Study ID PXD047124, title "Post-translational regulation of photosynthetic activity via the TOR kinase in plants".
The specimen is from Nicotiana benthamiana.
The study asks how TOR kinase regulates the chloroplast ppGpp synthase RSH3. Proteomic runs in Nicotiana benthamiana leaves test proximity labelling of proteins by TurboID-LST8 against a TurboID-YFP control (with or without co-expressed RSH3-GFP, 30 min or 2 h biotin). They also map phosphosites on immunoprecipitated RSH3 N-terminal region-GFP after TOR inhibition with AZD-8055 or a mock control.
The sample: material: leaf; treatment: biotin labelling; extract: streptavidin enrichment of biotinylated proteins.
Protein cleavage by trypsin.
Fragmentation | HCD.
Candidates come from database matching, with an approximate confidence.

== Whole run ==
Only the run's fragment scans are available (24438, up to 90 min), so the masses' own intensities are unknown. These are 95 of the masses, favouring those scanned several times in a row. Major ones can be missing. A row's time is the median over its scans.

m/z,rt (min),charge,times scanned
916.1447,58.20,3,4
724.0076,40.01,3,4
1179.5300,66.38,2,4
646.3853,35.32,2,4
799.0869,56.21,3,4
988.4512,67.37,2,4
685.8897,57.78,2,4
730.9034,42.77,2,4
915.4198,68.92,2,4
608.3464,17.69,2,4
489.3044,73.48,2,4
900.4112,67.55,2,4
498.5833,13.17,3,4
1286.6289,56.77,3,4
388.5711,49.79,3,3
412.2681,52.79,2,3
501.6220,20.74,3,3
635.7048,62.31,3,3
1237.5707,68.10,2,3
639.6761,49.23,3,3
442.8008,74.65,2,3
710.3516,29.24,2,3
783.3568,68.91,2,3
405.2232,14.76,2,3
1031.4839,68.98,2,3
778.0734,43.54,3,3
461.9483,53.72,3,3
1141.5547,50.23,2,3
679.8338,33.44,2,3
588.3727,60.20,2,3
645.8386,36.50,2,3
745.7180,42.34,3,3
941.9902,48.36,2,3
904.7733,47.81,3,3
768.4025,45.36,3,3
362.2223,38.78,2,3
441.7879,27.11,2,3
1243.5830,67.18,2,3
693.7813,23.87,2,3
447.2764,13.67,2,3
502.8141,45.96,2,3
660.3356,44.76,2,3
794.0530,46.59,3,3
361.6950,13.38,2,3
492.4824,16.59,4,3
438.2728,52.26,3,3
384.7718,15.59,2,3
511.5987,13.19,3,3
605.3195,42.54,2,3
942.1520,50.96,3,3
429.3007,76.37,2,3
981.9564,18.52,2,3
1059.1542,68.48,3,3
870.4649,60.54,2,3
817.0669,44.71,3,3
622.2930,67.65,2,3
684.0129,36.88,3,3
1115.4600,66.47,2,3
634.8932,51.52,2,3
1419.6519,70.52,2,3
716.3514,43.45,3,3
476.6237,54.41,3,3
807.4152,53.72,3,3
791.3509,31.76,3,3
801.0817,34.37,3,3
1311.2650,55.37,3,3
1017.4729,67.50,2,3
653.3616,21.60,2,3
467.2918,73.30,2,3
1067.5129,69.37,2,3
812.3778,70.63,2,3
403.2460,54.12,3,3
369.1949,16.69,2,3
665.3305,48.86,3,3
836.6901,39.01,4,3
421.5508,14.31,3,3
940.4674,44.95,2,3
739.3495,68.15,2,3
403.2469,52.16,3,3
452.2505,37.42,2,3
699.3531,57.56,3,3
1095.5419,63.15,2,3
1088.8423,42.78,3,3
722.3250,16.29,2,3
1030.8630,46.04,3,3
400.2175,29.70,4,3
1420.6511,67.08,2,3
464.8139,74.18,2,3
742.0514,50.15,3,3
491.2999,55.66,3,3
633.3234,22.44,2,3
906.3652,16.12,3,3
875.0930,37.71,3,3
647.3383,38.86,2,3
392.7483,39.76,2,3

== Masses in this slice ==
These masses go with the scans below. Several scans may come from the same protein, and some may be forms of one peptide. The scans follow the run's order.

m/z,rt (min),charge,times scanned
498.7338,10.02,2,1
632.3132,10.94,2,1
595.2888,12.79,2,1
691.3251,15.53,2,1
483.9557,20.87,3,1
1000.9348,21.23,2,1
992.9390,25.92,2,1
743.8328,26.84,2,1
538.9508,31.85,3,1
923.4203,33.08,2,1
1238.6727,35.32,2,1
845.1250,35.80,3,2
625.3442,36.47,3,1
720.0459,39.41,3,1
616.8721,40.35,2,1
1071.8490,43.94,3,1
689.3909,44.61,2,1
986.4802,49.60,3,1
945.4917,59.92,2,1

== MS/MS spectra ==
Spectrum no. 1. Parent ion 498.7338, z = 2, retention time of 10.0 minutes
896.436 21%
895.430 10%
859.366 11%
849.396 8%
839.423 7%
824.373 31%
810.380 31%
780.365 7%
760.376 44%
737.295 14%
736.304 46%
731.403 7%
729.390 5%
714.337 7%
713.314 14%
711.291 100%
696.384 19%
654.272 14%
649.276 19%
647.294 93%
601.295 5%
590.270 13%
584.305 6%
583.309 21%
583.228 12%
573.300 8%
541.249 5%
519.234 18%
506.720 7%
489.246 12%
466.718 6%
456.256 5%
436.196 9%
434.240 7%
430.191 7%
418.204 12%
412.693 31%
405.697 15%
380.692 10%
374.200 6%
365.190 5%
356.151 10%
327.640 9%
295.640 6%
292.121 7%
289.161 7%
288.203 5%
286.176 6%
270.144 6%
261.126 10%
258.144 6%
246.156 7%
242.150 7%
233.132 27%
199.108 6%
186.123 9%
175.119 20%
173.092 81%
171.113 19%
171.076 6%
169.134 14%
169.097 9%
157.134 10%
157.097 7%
Interpreted peaks: 711.29 [y6] | 647.29 [y6-64] | 173.09 [b2] | 760.38 [y7-64] | 412.69 [y7^2] | 824.37 [y7] | 175.12 [y1] | 519.23 [y4-64] | 654.27 [y5] | 590.27 [y5-64] | 583.23 [y4] | 356.15 [y6^2] | 380.69 [y7-64^2] | 895.43 [y8] | 436.20 [y3] | 327.64 [y5^2] | 242.15 [int. ALG] | 289.16 [y2] | 292.12 [y4^2] | 295.64 [y5-64^2] | 286.18 [b3]
Putative IDs:
1) TALGAM[+15.9949]M[+15.9949]NR (confidence 0.99)

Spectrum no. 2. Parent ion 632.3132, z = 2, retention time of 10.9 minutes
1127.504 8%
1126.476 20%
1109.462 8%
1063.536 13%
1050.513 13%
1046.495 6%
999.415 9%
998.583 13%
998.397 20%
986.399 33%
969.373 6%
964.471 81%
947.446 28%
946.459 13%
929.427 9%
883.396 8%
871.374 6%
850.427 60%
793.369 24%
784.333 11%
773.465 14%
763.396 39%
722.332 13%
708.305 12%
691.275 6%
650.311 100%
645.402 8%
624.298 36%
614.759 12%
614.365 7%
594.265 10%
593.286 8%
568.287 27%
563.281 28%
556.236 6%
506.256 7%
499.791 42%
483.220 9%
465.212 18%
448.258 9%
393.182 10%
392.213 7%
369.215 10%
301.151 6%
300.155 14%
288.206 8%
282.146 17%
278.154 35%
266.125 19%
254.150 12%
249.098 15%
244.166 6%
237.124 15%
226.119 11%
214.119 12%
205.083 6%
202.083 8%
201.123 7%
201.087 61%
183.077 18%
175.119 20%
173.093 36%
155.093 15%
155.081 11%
Interpreted peaks: 650.31 [y7] | 964.47 [y10] | 201.09 [b2] | 850.43 [y9] | 763.40 [y8] | 173.09 [a2] | 947.45 [y10-17] | 563.28 [y6] | 183.08 [b2-18] | 282.15 [y6^2] | 300.16 [b3] | 1063.54 [y11] | 946.46 [y10-18] | 214.12 [int. VN] | 483.22 [b5-18] | 929.43 [b10] | 202.08 [int. NS] | 392.21 [y4] | 506.26 [y5] | 201.12 [int. SL] | 301.15 [int. VNS]
Putative IDs:
1) EAVNSLSGNGSTK (confidence 0.99)
Another precursor seems to contribute: HQDVNNYDMK (2+), giving 266.13 [b2] | 278.15 [y2] | 393.18 [y3] | 594.27 [b5] | 708.31 [b6] | 784.33 [y6] | 871.37 [b7] | 883.40 [y7] | 986.40 [b8]

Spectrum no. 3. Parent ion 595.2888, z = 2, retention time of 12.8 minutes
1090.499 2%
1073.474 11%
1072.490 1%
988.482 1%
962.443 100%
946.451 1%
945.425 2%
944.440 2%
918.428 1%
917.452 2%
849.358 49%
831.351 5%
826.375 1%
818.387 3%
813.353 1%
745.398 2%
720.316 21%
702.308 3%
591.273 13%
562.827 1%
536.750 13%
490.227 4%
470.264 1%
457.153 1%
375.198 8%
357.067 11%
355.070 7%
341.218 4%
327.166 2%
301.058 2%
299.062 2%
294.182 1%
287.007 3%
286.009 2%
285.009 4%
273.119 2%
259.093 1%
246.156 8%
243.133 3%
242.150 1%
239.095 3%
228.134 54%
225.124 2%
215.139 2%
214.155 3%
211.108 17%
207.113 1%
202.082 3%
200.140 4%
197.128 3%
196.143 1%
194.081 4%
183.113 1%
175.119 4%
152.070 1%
Interpreted peaks: 962.44 [y8] | 228.13 [b2] | 849.36 [y7] | 720.32 [y6] | 211.11 [b2-17] | 536.75 [y9-18^2] | 591.27 [y5] | 1073.47 [y9-17] | 246.16 [y2] | 375.20 [y3] | 831.35 [y7-18] | 175.12 [y1] | 490.23 [y4] | 200.14 [a2] | 341.22 [b3] | 214.16 [int. QI-28] | 243.13 [int. IE] | 702.31 [y6-18] | 1090.50 [y9] | 215.14 [int. IE-28] | 944.44 [y8-18] | 225.12 [int. IE-18] | 259.09 [int. EE] | 470.26 [b4] | 242.15 [int. QI] | 1072.49 [y9-18]
Putative IDs:
1) VQIEETDEAR (confidence 0.99)

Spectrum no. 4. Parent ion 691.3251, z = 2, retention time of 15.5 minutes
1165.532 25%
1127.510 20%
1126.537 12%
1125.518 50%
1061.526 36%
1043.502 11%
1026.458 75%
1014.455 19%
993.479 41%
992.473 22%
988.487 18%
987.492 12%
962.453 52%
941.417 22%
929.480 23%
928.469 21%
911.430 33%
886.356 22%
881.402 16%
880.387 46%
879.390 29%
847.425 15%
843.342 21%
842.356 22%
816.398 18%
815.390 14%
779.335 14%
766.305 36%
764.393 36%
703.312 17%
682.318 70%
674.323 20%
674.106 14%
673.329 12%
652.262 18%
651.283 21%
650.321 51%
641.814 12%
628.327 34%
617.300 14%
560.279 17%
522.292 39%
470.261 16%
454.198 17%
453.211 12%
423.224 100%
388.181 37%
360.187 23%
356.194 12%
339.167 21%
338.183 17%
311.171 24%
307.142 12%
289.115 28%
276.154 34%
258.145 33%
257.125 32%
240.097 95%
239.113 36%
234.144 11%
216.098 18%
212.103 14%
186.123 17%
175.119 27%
Interpreted peaks: 423.22 [y3] | 240.10 [b2-17] | 1026.46 [y8] | 682.32 [precursor-18^2] | 962.45 [y8-64] | 1125.52 [y9] | 522.29 [y4] | 1061.53 [y9-64] | 764.39 [y6] | 239.11 [b2-18] | 276.15 [y2] | 258.15 [y2-18] | 911.43 [y7] | 257.13 [b2] | 941.42 [b8-18] | 339.17 [b3-17] | 454.20 [b4-17] | 338.18 [b3-18] | 453.21 [b4-18] | 356.19 [b3]
Putative IDs:
1) QQVDM[+15.9949]NQVFEK (confidence 0.99)

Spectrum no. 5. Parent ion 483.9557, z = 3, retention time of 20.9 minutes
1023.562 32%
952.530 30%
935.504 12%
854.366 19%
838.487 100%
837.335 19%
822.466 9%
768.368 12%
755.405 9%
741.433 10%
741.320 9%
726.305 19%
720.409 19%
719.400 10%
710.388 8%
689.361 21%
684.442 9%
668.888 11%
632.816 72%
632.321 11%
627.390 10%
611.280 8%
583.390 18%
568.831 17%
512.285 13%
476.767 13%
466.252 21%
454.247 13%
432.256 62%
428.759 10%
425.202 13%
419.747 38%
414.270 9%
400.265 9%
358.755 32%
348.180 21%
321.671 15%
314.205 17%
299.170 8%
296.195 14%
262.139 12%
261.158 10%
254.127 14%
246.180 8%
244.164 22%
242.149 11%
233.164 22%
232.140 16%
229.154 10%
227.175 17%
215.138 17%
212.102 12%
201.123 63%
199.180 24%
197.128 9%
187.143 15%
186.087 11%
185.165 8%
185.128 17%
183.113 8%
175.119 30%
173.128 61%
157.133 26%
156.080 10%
Interpreted peaks: 838.49 [y7] | 201.12 [b2] | 173.13 [a2] | 419.75 [y7^2] | 1023.56 [y9] | 952.53 [y8] | 244.16 [y2] | 314.21 [b3] | 568.83 [y10^2] | 296.20 [b3-18] | 512.29 [y9^2] | 476.77 [y8^2] | 935.50 [y8-17] | 668.89 [y12^2] | 741.43 [y6] | 627.39 [y5] | 400.27 [y3] | 299.17 [int. LAN] | 183.11 [b2-18]
Putative IDs:
1) ISLLANPNQVRPK (confidence 0.99)

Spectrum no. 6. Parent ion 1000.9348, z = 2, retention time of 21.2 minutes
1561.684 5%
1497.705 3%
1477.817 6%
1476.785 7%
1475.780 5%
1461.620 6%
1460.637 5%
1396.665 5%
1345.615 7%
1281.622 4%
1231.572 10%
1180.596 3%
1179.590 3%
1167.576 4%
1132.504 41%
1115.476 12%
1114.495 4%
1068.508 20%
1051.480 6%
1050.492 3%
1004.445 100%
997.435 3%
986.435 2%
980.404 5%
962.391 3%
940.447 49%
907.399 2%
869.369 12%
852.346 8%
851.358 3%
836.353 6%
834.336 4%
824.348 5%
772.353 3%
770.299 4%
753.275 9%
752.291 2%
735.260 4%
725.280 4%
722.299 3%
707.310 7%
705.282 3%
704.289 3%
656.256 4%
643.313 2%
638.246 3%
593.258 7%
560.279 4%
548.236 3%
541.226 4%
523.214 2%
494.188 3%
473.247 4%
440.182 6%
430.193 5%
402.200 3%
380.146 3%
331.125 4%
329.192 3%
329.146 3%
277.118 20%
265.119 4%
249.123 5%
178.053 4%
Interpreted peaks: 1004.45 [y10] | 940.45 [y10-64] | 1132.50 [y11] | 277.12 [b2] | 1068.51 [y11-64] | 869.37 [b7] | 1115.48 [y11-17] | 1231.57 [y12] | 753.28 [b6-17] | 852.35 [b7-17] | 1345.62 [y13] | 707.31 [y7] | 440.18 [b3] | 836.35 [y8] | 1460.64 [y14] | 980.40 [b8-17] | 249.12 [a2] | 430.19 [int. TDNV] | 1561.68 [y15] | 560.28 [y6] | 1167.58 [y12-64] | 770.30 [b6] | 331.13 [int. TDN] | 265.12 [int. YT] | 656.26 [b5] | 473.25 [y5] | 541.23 [b4] | 1281.62 [y13-64] | 1114.50 [y11-18] | 494.19 [int. YTDN] | 997.44 [b8] | 851.36 [b7-18] | 638.25 [b5-18] | 329.19 [y3] | 380.15 [int. YTD] | 329.15 [int. DNV] | 772.35 [y15-18^2] | 752.29 [b6-18] | 986.44 [y10-18] | 907.40 [y9] | 523.21 [b4-18] | 643.31 [y7-64]
Putative IDs:
1) FEYTDNVQPAEM[+15.9949]SSGGPR (confidence 0.99)

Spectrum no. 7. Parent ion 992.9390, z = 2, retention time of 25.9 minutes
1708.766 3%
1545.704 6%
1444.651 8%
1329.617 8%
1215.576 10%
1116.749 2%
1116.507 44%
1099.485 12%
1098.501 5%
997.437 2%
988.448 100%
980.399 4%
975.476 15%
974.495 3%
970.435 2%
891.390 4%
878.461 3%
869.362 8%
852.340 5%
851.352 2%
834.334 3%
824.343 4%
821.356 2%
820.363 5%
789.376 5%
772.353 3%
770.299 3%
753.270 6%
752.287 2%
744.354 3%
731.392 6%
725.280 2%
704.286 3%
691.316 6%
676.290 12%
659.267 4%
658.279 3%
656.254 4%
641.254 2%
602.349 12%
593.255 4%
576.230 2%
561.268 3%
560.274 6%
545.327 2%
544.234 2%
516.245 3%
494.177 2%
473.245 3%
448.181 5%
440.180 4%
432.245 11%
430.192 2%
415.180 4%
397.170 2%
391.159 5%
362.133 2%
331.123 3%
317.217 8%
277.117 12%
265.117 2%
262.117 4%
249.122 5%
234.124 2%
Relative to scan 6, the neutral mass is about 15.99 Da lighter. Shared peaks include that scan's b2, b3, b5, b6, b7, b8, y5 and y6. Moved by the same mass: scan 6's y7 to 691.32, y8 to 820.36, y9 to 891.39, y10 to 988.45, y11 to 1116.51.
Interpreted peaks: 988.45 [y10] | 1116.51 [y11] | 277.12 [b2] | 1099.49 [y11-17] | 1215.58 [y12] | 869.36 [b7] | 1329.62 [y13] | 1444.65 [y14] | 691.32 [y7] | 560.27 [y6] | 1545.70 [y15] | 753.27 [b6-17] | 249.12 [a2] | 1098.50 [y11-18] | 820.36 [y8] | 852.34 [b7-17] | 656.25 [b5] | 980.40 [b8-17] | 891.39 [y9] | 440.18 [b3] | 770.30 [b6] | 473.25 [y5] | 331.12 [int. TDN] | 1708.77 [y16] | 265.12 [int. YT] | 997.44 [b8] | 851.35 [b7-18] | 430.19 [int. TDNV] | 970.44 [y10-18] | 752.29 [b6-18]
Putative IDs:
1) FEYTDNVQPAEMSSGGPR (confidence 0.99)

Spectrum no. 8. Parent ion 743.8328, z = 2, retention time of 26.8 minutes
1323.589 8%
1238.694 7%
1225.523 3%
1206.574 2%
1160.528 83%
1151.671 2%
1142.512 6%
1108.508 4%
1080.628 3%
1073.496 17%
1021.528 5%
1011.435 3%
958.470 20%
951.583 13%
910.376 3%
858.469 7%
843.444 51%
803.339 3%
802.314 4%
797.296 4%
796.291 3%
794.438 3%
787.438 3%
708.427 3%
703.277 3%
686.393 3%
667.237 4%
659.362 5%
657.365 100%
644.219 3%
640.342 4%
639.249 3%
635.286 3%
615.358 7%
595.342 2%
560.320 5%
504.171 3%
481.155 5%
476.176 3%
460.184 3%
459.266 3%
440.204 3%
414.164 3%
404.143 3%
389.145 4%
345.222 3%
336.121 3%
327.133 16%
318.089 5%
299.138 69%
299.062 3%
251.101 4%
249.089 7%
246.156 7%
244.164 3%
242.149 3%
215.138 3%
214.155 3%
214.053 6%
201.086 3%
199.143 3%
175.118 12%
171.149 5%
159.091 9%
Interpreted peaks: 657.37 [y6] | 1160.53 [y10] | 299.14 [a2] | 843.44 [y7] | 958.47 [y8] | 1073.50 [y9] | 327.13 [b2] | 175.12 [y1] | 159.09 [imm W] | 1323.59 [y11] | 246.16 [y2] | 1142.51 [y10-18] | 481.16 [int. YSDD] | 318.09 [int. SDD] | 640.34 [y6-17] | 251.10 [int. YS] | 414.16 [b3] | 345.22 [y3] | 459.27 [y4] | 644.22 [b5] | 504.17 [int. SDDW]
Putative IDs:
1) YYSDDWPTNVAR (confidence 0.99)

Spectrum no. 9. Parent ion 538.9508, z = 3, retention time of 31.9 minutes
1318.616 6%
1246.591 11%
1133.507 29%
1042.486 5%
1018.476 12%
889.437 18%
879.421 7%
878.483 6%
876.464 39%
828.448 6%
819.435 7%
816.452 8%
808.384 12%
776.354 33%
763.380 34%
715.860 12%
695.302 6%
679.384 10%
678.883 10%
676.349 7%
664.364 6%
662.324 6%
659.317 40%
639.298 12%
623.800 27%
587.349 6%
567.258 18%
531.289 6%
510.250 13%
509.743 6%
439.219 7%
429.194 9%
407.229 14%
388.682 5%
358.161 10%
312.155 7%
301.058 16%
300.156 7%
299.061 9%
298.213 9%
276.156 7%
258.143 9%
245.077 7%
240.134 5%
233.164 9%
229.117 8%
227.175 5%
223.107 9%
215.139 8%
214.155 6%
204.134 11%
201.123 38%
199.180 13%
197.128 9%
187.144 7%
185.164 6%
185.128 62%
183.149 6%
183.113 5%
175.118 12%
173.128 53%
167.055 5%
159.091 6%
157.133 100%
Interpreted peaks: 157.13 [a2] | 185.13 [b2] | 659.32 [y11^2] | 201.12 [int. LD-28] | 776.35 [y6] | 1133.51 [y9] | 623.80 [y10^2] | 567.26 [y9^2] | 889.44 [y7] | 510.25 [y4] | 199.18 [int. LI-28] | 1018.48 [y8] | 639.30 [y5] | 715.86 [y12^2] | 1246.59 [y10] | 358.16 [int. LDE] | 258.14 [y2-18] | 429.19 [int. ALDE] | 298.21 [b3] | 229.12 [int. LD] | 300.16 [int. ALD] | 245.08 [int. DE] | 439.22 [y3] | 276.16 [y2] | 509.74 [y8^2] | 227.18 [int. LI] | 388.68 [y6^2]
Putative IDs:
1) ALIALDELHEAYEK (confidence 0.99)

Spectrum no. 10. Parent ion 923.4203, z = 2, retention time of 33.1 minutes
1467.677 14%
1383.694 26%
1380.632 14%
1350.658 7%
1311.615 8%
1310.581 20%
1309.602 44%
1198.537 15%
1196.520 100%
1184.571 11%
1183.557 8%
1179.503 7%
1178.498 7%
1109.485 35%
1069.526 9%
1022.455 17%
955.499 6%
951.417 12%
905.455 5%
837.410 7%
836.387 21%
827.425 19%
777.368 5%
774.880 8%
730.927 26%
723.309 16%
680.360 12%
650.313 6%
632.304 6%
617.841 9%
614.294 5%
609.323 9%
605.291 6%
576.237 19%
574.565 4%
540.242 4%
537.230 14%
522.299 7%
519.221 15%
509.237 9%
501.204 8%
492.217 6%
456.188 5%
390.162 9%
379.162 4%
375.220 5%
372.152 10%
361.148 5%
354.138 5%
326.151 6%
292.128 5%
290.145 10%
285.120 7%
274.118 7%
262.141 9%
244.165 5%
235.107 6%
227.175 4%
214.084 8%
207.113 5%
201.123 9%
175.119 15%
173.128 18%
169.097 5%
Interpreted peaks: 1196.52 [y11] | 1309.60 [y12] | 1109.49 [y10] | 836.39 [y7] | 576.24 [y5] | 173.13 [int. IS-28] | 1022.46 [y9] | 723.31 [y6] | 519.22 [y4] | 175.12 [y1] | 1467.68 [y14] | 1380.63 [y13] | 537.23 [b6] | 951.42 [y8] | 290.15 [y2] | 509.24 [a6] | 201.12 [int. IS] | 501.20 [y4-18] | 274.12 [b3-18] | 1179.50 [y11-17] | 1178.50 [y11-18] | 235.11 [b2] | 650.31 [b7] | 632.30 [b7-18] | 361.15 [b4-18] | 292.13 [b3] | 207.11 [a2] | 379.16 [b4]
Putative IDs:
1) FSGSSAISSADLFGNDDR (confidence 0.99)

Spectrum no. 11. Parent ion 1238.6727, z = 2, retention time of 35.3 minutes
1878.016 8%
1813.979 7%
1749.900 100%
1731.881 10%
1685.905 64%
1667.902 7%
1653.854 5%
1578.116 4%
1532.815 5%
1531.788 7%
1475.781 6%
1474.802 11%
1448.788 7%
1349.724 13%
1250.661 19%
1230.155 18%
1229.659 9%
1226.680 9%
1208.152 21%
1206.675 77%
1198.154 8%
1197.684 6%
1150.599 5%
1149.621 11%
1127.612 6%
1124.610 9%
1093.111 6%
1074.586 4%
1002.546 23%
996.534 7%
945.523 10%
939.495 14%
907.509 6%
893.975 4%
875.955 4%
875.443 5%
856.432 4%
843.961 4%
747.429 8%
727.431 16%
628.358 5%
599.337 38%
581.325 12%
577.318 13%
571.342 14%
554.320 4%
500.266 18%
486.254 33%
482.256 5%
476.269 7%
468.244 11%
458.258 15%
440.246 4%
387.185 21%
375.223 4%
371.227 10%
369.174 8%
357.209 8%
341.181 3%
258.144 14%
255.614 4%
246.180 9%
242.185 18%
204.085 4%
Interpreted peaks: 1749.90 [y17] | 1206.68 [precursor-64^2] | 1685.91 [y17-64] | 599.34 [b6] | 486.25 [b5] | 1002.55 [y10] | 387.19 [b4] | 1250.66 [y12] | 242.19 [int. LK] | 1230.16 [precursor-17^2] | 727.43 [b7] | 458.26 [y4-18] | 939.50 [y18^2] | 258.14 [int. TGV] | 571.34 [a6] | 1349.72 [y13] | 577.32 [y5] | 581.33 [b6-18] | 1149.62 [y11] | 468.24 [b5-18] | 1474.80 [b14] | 945.52 [y9] | 371.23 [int. TGVL] | 1731.88 [y17-18] | 246.18 [y2] | 1229.66 [precursor-18^2] | 1124.61 [y22^2] | 1226.68 [b12] | 1878.02 [y18] | 369.17 [b4-18] | 357.21 [y3-18] | 747.43 [y7] | 1448.79 [y14] | 476.27 [y4] | 1127.61 [b11] | 907.51 [y18-64^2] | 875.44 [y17^2] | 893.98 [b18^2] | 375.22 [y3]
Putative IDs:
1) VETGVLKPGM[+15.9949]VVTFGPTGLTTEVK (confidence 0.99)

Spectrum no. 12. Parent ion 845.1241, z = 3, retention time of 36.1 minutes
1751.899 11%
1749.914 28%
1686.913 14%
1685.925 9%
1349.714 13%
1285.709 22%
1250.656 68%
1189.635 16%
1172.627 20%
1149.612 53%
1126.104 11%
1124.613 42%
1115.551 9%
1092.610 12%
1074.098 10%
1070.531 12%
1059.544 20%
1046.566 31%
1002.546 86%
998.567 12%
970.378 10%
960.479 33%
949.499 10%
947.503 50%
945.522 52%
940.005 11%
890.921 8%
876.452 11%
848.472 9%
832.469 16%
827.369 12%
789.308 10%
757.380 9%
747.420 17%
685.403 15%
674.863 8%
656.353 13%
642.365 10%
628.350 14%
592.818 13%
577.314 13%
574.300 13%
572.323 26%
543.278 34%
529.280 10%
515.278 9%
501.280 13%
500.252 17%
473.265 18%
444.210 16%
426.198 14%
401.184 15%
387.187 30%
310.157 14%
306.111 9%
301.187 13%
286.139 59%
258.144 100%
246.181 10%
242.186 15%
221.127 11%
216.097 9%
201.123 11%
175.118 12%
Compared with scan 11, this peptide measures about 57.02 Da heavier. Recurring here: that scan's y7, y9, y10, y11, y12, y13, y17 and y22^2. Shifted by that mass: that scan's b4 to 444.21, b5 to 543.28, b6 to 656.35.
Interpreted peaks: 258.14 [a2] | 1002.55 [y10] | 1250.66 [y12] | 286.14 [b2] | 1149.61 [y11] | 945.52 [y9] | 1124.61 [y22^2] | 543.28 [b5] | 387.19 [b3] | 1749.91 [y17] | 473.27 [y9^2] | 500.25 [int. PGM[+15.9949]VV] | 747.42 [y7] | 444.21 [b4] | 242.19 [int. LK] | 401.18 [int. PGM[+15.9949]V] | 426.20 [b4-18] | 656.35 [b6] | 1349.71 [y13] | 592.82 [b11^2] | 577.31 [y5] | 1092.61 [y22-64^2] | 201.12 [int. VT] | 1074.10 [y21^2] | 246.18 [y2] | 642.37 [b12^2] | 848.47 [y8] | 515.28 [a5]
Putative IDs:
1) [+57.0215]-VETGVLKPGM[+15.9949]VVTFGPTGLTTEVK (confidence 0.50)
2) [+57.0215]-VETGVLKP[+15.9949]GMVVTFGPTGLTTEVK (confidence 0.20)
Positional isomers that this scan does not fully resolve.

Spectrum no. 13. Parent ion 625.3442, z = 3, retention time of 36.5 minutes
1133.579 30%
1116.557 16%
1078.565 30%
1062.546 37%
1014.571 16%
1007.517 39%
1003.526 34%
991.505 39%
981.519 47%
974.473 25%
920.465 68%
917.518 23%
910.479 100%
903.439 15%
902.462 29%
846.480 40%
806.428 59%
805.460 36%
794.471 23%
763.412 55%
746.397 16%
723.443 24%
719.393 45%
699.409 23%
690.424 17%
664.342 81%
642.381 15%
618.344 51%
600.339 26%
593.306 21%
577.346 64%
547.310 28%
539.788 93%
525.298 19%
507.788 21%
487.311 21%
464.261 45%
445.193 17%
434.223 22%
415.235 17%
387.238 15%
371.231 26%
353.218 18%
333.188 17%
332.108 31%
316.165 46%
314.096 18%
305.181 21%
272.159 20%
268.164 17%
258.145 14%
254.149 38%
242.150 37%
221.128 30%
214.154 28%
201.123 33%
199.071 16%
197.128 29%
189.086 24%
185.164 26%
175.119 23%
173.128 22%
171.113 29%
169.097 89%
Interpreted peaks: 920.47 [y9] | 806.43 [y8] | 618.34 [y6] | 719.39 [y7] | 991.51 [y10] | 254.15 [b3-18] | 242.15 [int. VAA] | 1062.55 [y11] | 1133.58 [y12] | 171.11 [b2] | 902.46 [y9-18] | 547.31 [y5] | 600.34 [y6-18] | 371.23 [b4] | 974.47 [y10-17] | 723.44 [b8-18] | 794.47 [b9-18] | 434.22 [y4] | 305.18 [y3] | 272.16 [b3] | 525.30 [b6-18] | 353.22 [b4-18] | 1116.56 [y12-17] | 903.44 [y9-17] | 642.38 [b7] | 258.15 [int. GTV]
Putative IDs:
1) LGTVATVVAAANSTALEASK (confidence 0.99)
Another precursor seems to contribute: GIPAFVAM[+15.9949]LGTR (2+), giving 175.12 [y1] | 268.16 [b3] | 333.19 [y3] | 593.31 [y5] | 664.34 [y6] | 763.41 [y7] | 910.48 [y8] | 981.52 [y9] | 1078.57 [y10]

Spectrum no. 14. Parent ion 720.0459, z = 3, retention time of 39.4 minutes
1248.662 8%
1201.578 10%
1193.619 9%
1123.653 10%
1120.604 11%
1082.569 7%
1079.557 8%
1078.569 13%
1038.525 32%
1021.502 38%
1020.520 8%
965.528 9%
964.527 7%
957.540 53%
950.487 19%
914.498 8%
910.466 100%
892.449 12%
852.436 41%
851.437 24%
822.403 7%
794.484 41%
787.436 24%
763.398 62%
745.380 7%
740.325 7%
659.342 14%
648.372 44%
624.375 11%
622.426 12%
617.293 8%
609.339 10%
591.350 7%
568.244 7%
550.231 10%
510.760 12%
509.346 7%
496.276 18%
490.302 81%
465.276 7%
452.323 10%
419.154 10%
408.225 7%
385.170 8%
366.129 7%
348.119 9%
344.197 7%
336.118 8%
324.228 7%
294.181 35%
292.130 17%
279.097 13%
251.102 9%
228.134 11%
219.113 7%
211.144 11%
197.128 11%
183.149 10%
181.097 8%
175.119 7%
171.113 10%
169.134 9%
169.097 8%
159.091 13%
Interpreted peaks: 910.47 [y8] | 490.30 [y4] | 763.40 [y7] | 957.54 [b9] | 648.37 [y6] | 794.48 [b8] | 1021.50 [y9-17] | 294.18 [y2] | 1038.53 [y9] | 496.28 [int. PLLGD] | 292.13 [int. YQ] | 659.34 [int. PLLGDY] | 279.10 [int. DY] | 510.76 [y9-18^2] | 892.45 [y8-18] | 622.43 [b6] | 211.14 [int. PL] | 1120.60 [b10] | 197.13 [y3^2] | 183.15 [int. PL-28] | 171.11 [b2] | 1201.58 [y10] | 452.32 [int. KPLL] | 251.10 [int. DY-28] | 1020.52 [y9-18] | 1248.66 [b11] | 336.12 [int. GDY] | 509.35 [b5] | 344.20 [int. PVF] | 591.35 [y5] | 745.38 [y7-18] | 324.23 [int. PLL]
Putative IDs:
1) AVKPLLGDYYQFDGTPVFK (confidence 0.99)

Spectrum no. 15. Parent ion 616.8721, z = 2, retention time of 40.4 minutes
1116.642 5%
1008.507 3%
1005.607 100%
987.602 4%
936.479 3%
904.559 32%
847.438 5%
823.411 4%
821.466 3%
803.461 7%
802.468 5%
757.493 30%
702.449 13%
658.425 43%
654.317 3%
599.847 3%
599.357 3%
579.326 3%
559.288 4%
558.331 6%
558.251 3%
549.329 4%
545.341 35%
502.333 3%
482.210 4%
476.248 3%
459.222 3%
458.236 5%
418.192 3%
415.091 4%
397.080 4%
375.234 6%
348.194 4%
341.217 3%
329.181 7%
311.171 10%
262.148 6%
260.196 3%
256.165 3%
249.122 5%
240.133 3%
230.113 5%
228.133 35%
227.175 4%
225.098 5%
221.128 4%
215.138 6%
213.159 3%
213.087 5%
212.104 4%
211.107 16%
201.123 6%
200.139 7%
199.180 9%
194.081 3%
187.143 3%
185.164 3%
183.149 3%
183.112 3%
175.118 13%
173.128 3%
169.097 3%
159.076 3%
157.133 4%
Interpreted peaks: 1005.61 [y9] | 658.43 [y6] | 228.13 [b2] | 545.34 [y5] | 904.56 [y8] | 757.49 [y7] | 211.11 [b2-17] | 175.12 [y1] | 311.17 [b3-18] | 199.18 [int. LL-28] | 329.18 [b3] | 200.14 [a2] | 375.23 [y3] | 558.33 [y10-18^2] | 201.12 [int. LS] | 262.15 [y2] | 249.12 [int. TF] | 1116.64 [y10-17] | 230.11 [int. QT] | 458.24 [b4-18] | 227.18 [int. LL] | 348.19 [int. TFV] | 221.13 [int. TF-28] | 987.60 [y9-18] | 212.10 [int. QT-18] | 183.11 [int. LS-18] | 185.16 [int. VL-28] | 173.13 [int. LS-28] | 476.25 [b4] | 459.22 [b4-17] | 213.16 [int. VL]
Putative IDs:
1) VQTFVLGLLSR (confidence 0.99)

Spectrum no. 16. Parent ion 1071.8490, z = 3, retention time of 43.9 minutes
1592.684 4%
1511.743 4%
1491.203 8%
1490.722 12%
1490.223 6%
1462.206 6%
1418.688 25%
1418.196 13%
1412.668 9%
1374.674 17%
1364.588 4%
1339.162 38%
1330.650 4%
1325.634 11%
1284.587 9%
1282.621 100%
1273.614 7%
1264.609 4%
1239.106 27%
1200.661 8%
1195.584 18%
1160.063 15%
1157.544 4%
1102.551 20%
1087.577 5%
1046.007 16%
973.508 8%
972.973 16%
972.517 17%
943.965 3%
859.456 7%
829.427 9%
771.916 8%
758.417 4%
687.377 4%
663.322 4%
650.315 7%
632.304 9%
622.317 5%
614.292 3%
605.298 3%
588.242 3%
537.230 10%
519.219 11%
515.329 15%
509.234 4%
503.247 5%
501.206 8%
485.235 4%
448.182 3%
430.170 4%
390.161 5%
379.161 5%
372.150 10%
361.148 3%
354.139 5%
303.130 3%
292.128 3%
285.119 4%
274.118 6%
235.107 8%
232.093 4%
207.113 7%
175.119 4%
Compared with scan 10, the neutral mass is about 1367.70 Da heavier. Shared peaks include scan 10's b2, b3, b4, b6, b7 and y1.
Interpreted peaks: 1282.62 [y24^2] | 1339.16 [y25^2] | 1239.11 [y23^2] | 1418.69 [y27^2 M+1] | 1102.55 [y20^2] | 1195.58 [y22^2] | 1374.67 [y26^2] | 1046.01 [y19^2] | 515.33 [y4] | 1160.06 [y21^2] | 1418.20 [y27^2] | 1490.72 [y29^2 M+1] | 519.22 [b6-18] | 537.23 [b6] | 632.30 [b7-18] | 829.43 [y15^2] | 1200.66 [y11] | 771.92 [y14^2] | 501.21 [int. NDDR] | 235.11 [b2] | 1273.61 [y24-18^2] | 650.32 [b7] | 207.11 [a2] | 859.46 [y8] | 1490.22 [y29^2] | 274.12 [b3-18] | 622.32 [a7] | 1087.58 [y10] | 379.16 [b4] | 1330.65 [y25-17^2] | 687.38 [y6] | 758.42 [y7] | 509.23 [a6] | 232.09 [int. SGS] | 175.12 [y1] | 943.97 [y17^2] | 361.15 [b4-18] | 303.13 [int. GSSA] | 448.18 [b5-18] | 292.13 [b3]
Putative IDs:
1) FSGSSAISSADLFGNDDRADLDLTAGDLINR (confidence 0.99)

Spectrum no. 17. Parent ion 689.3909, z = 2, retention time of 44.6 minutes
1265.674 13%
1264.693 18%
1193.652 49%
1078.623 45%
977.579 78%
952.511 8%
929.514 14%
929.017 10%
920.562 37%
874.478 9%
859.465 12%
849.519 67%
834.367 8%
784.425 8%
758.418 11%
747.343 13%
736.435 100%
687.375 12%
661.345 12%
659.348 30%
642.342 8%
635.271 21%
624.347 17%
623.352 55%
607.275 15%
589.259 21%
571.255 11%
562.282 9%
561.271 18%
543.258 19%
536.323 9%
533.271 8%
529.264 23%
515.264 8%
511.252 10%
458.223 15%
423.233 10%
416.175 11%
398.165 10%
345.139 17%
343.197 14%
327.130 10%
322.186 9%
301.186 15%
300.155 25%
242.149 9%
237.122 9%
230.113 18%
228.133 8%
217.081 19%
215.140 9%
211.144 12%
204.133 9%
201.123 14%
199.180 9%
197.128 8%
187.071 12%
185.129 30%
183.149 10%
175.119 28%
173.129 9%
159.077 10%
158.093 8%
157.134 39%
Interpreted peaks: 736.44 [y6] | 977.58 [y9] | 849.52 [y7] | 623.35 [y5] | 1193.65 [y11] | 1078.62 [y10] | 157.13 [a2] | 920.56 [y8] | 185.13 [b2] | 175.12 [y1] | 300.16 [b3] | 529.26 [b6] | 217.08 [int. DT] | 230.11 [int. TGA] | 1264.69 [y12] | 345.14 [int. ADTG] | 458.22 [b5] | 201.12 [int. IS] | 343.20 [int. TGAI] | 187.07 [int. AD] | 511.25 [b6-18] | 423.23 [y3] | 159.08 [int. TG] | 173.13 [int. IS-28] | 536.32 [y4] | 242.15 [int. GAI] | 158.09 [y1-17] | 642.34 [b7]
Putative IDs:
1) LADTGAIISLFTR (confidence 0.99)

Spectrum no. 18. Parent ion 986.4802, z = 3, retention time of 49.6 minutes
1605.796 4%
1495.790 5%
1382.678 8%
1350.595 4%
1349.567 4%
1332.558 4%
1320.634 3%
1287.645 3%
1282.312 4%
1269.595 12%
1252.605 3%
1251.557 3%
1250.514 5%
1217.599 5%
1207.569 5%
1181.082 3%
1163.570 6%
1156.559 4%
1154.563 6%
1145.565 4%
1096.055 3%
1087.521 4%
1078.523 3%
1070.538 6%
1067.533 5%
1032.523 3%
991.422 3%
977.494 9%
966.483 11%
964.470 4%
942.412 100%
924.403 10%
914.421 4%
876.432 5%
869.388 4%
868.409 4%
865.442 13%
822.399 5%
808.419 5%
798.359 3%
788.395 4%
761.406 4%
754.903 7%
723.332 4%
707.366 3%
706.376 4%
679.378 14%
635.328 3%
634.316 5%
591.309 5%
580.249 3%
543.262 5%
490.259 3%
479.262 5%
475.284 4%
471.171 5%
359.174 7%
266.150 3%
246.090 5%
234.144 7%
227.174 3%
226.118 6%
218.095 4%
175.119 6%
Interpreted peaks: 865.44 [y9] | 1269.60 [y13] | 966.48 [y10] | 1382.68 [y14] | 359.17 [b3] | 234.14 [y2] | 1154.56 [y12] | 246.09 [b2] | 1250.51 [b12] | 808.42 [y8] | 1067.53 [y11] | 475.28 [y5] | 1349.57 [b13] | 218.10 [a2] | 1332.56 [b13-17]
Putative IDs:
1) NMITGTSQADC[+57.0215]AVLIIDSTTGGFEAGISK (confidence 0.99)

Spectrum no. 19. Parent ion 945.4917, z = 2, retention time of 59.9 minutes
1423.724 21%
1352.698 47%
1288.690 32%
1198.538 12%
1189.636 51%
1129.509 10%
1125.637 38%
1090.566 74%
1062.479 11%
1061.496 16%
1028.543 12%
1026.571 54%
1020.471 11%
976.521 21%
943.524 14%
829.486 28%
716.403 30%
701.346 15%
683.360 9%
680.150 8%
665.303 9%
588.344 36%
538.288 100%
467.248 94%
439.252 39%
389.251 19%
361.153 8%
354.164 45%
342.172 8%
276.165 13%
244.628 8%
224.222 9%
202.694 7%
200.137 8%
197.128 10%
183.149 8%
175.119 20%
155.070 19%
Interpreted peaks: 538.29 [b5] | 467.25 [b4] | 1090.57 [y9] | 1026.57 [y9-64] | 1189.64 [y10] | 1352.70 [y11] | 354.16 [b3] | 439.25 [a4] | 1125.64 [y10-64] | 588.34 [y5] | 1288.69 [y11-64] | 716.40 [y6] | 829.49 [y7] | 1423.72 [y12] | 976.52 [y8] | 175.12 [y1] | 389.25 [y3] | 1061.50 [b9] | 701.35 [b6] | 276.17 [y2] | 361.15 [int. VNM[+15.9949]]
Putative IDs:
1) [-17.0265]-QELLAYVNM[+15.9949]LQAQLTR (confidence 0.99)

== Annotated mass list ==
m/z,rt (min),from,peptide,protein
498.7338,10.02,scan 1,TALGAM[+15.9949]M[+15.9949]NR,Uncharacterized protein LOC107806965 (A0AC58SGD4)
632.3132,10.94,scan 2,EAVNSLSGNGSTK,Uncharacterized protein LOC107806965 (A0AC58SGD4)
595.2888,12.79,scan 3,VQIEETDEAR,Probable ADP-ribosylation factor GTPase-activating protein AGD8 (A0A1U7XGU0)
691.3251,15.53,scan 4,QQVDM[+15.9949]NQVFEK,Uncharacterized protein LOC107806965 (A0AC58SGD4)
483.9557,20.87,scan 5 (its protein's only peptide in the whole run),ISLLANPNQVRPK,Hexosyltransferase (A0A1S4DCA4) (rests on one peptide)
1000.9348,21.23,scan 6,FEYTDNVQPAEM[+15.9949]SSGGPR,Probable ADP-ribosylation factor GTPase-activating protein AGD8 (A0A1U7XGU0)
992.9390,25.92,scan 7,FEYTDNVQPAEMSSGGPR,Probable ADP-ribosylation factor GTPase-activating protein AGD8 (A0A1U7XGU0)
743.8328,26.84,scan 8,YYSDDWPTNVAR,Coatomer subunit zeta (A0A1U7XHM9)
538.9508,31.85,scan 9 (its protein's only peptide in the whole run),ALIALDELHEAYEK,Plant intracellular Ras-group-related LRR protein 1-like (A0A1U7Y0S5) (rests on one peptide)
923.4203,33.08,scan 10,FSGSSAISSADLFGNDDR,Probable ADP-ribosylation factor GTPase-activating protein AGD8 (A0A1U7XGU0)
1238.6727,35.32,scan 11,VETGVLKPGM[+15.9949]VVTFGPTGLTTEVK,Elongation factor 1-alpha (P43643)
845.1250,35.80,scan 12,[+57.0215]-VETGVLKPGM[+15.9949]VVTFGPTGLTTEVK (uncertain),"Elongation factor 1-alpha (P43643), if the peptide is right"
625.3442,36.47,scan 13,LGTVATVVAAANSTALEASK,Uncharacterized protein LOC107806965 (A0AC58SGD4)
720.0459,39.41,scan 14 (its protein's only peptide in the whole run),AVKPLLGDYYQFDGTPVFK,"Omega-6 fatty acid desaturase, endoplasmic reticulum isozyme 2-like (A0A1U7WIR4) (rests on one peptide)"
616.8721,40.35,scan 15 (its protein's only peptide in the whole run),VQTFVLGLLSR,Glycosyltransferases (A0A1U7VWZ5) (rests on one peptide)
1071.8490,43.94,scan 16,FSGSSAISSADLFGNDDRADLDLTAGDLINR,Probable ADP-ribosylation factor GTPase-activating protein AGD8 (A0A1U7XGU0)
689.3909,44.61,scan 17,LADTGAIISLFTR,Protein transport protein Sec24-like At3g07100 (A0A1U7XNG1)
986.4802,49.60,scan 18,NMITGTSQADC[+57.0215]AVLIIDSTTGGFEAGISK,Elongation factor 1-alpha (P43643)
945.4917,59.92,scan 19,[-17.0265]-QELLAYVNM[+15.9949]LQAQLTR,Uncharacterized protein LOC107806965 (A0AC58SGD4)

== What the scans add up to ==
- Scans 1, 2, 4, 13 and 19: 5 peptides of Uncharacterized protein LOC107806965 (LOC107806965, A0AC58SGD4, Nicotiana tabacum). These scans cover residues 141-173, 185-193 and 365-391 of its 496 residues.
- Scans 3, 6, 7, 10 and 16: 4 peptides of Probable ADP-ribosylation factor GTPase-activating protein AGD8 (LOC104238584, A0A1U7XGU0, Nicotiana sylvestris). These scans cover residues 242-259, 293-302 and 334-364 of its 403 residues.
- Scans 11 and 18: 2 peptides of Elongation factor 1-alpha (P43643, Nicotiana tabacum). These scans cover residues 101-129 and 255-278 of its 447 residues. Scan 12 may belong here too.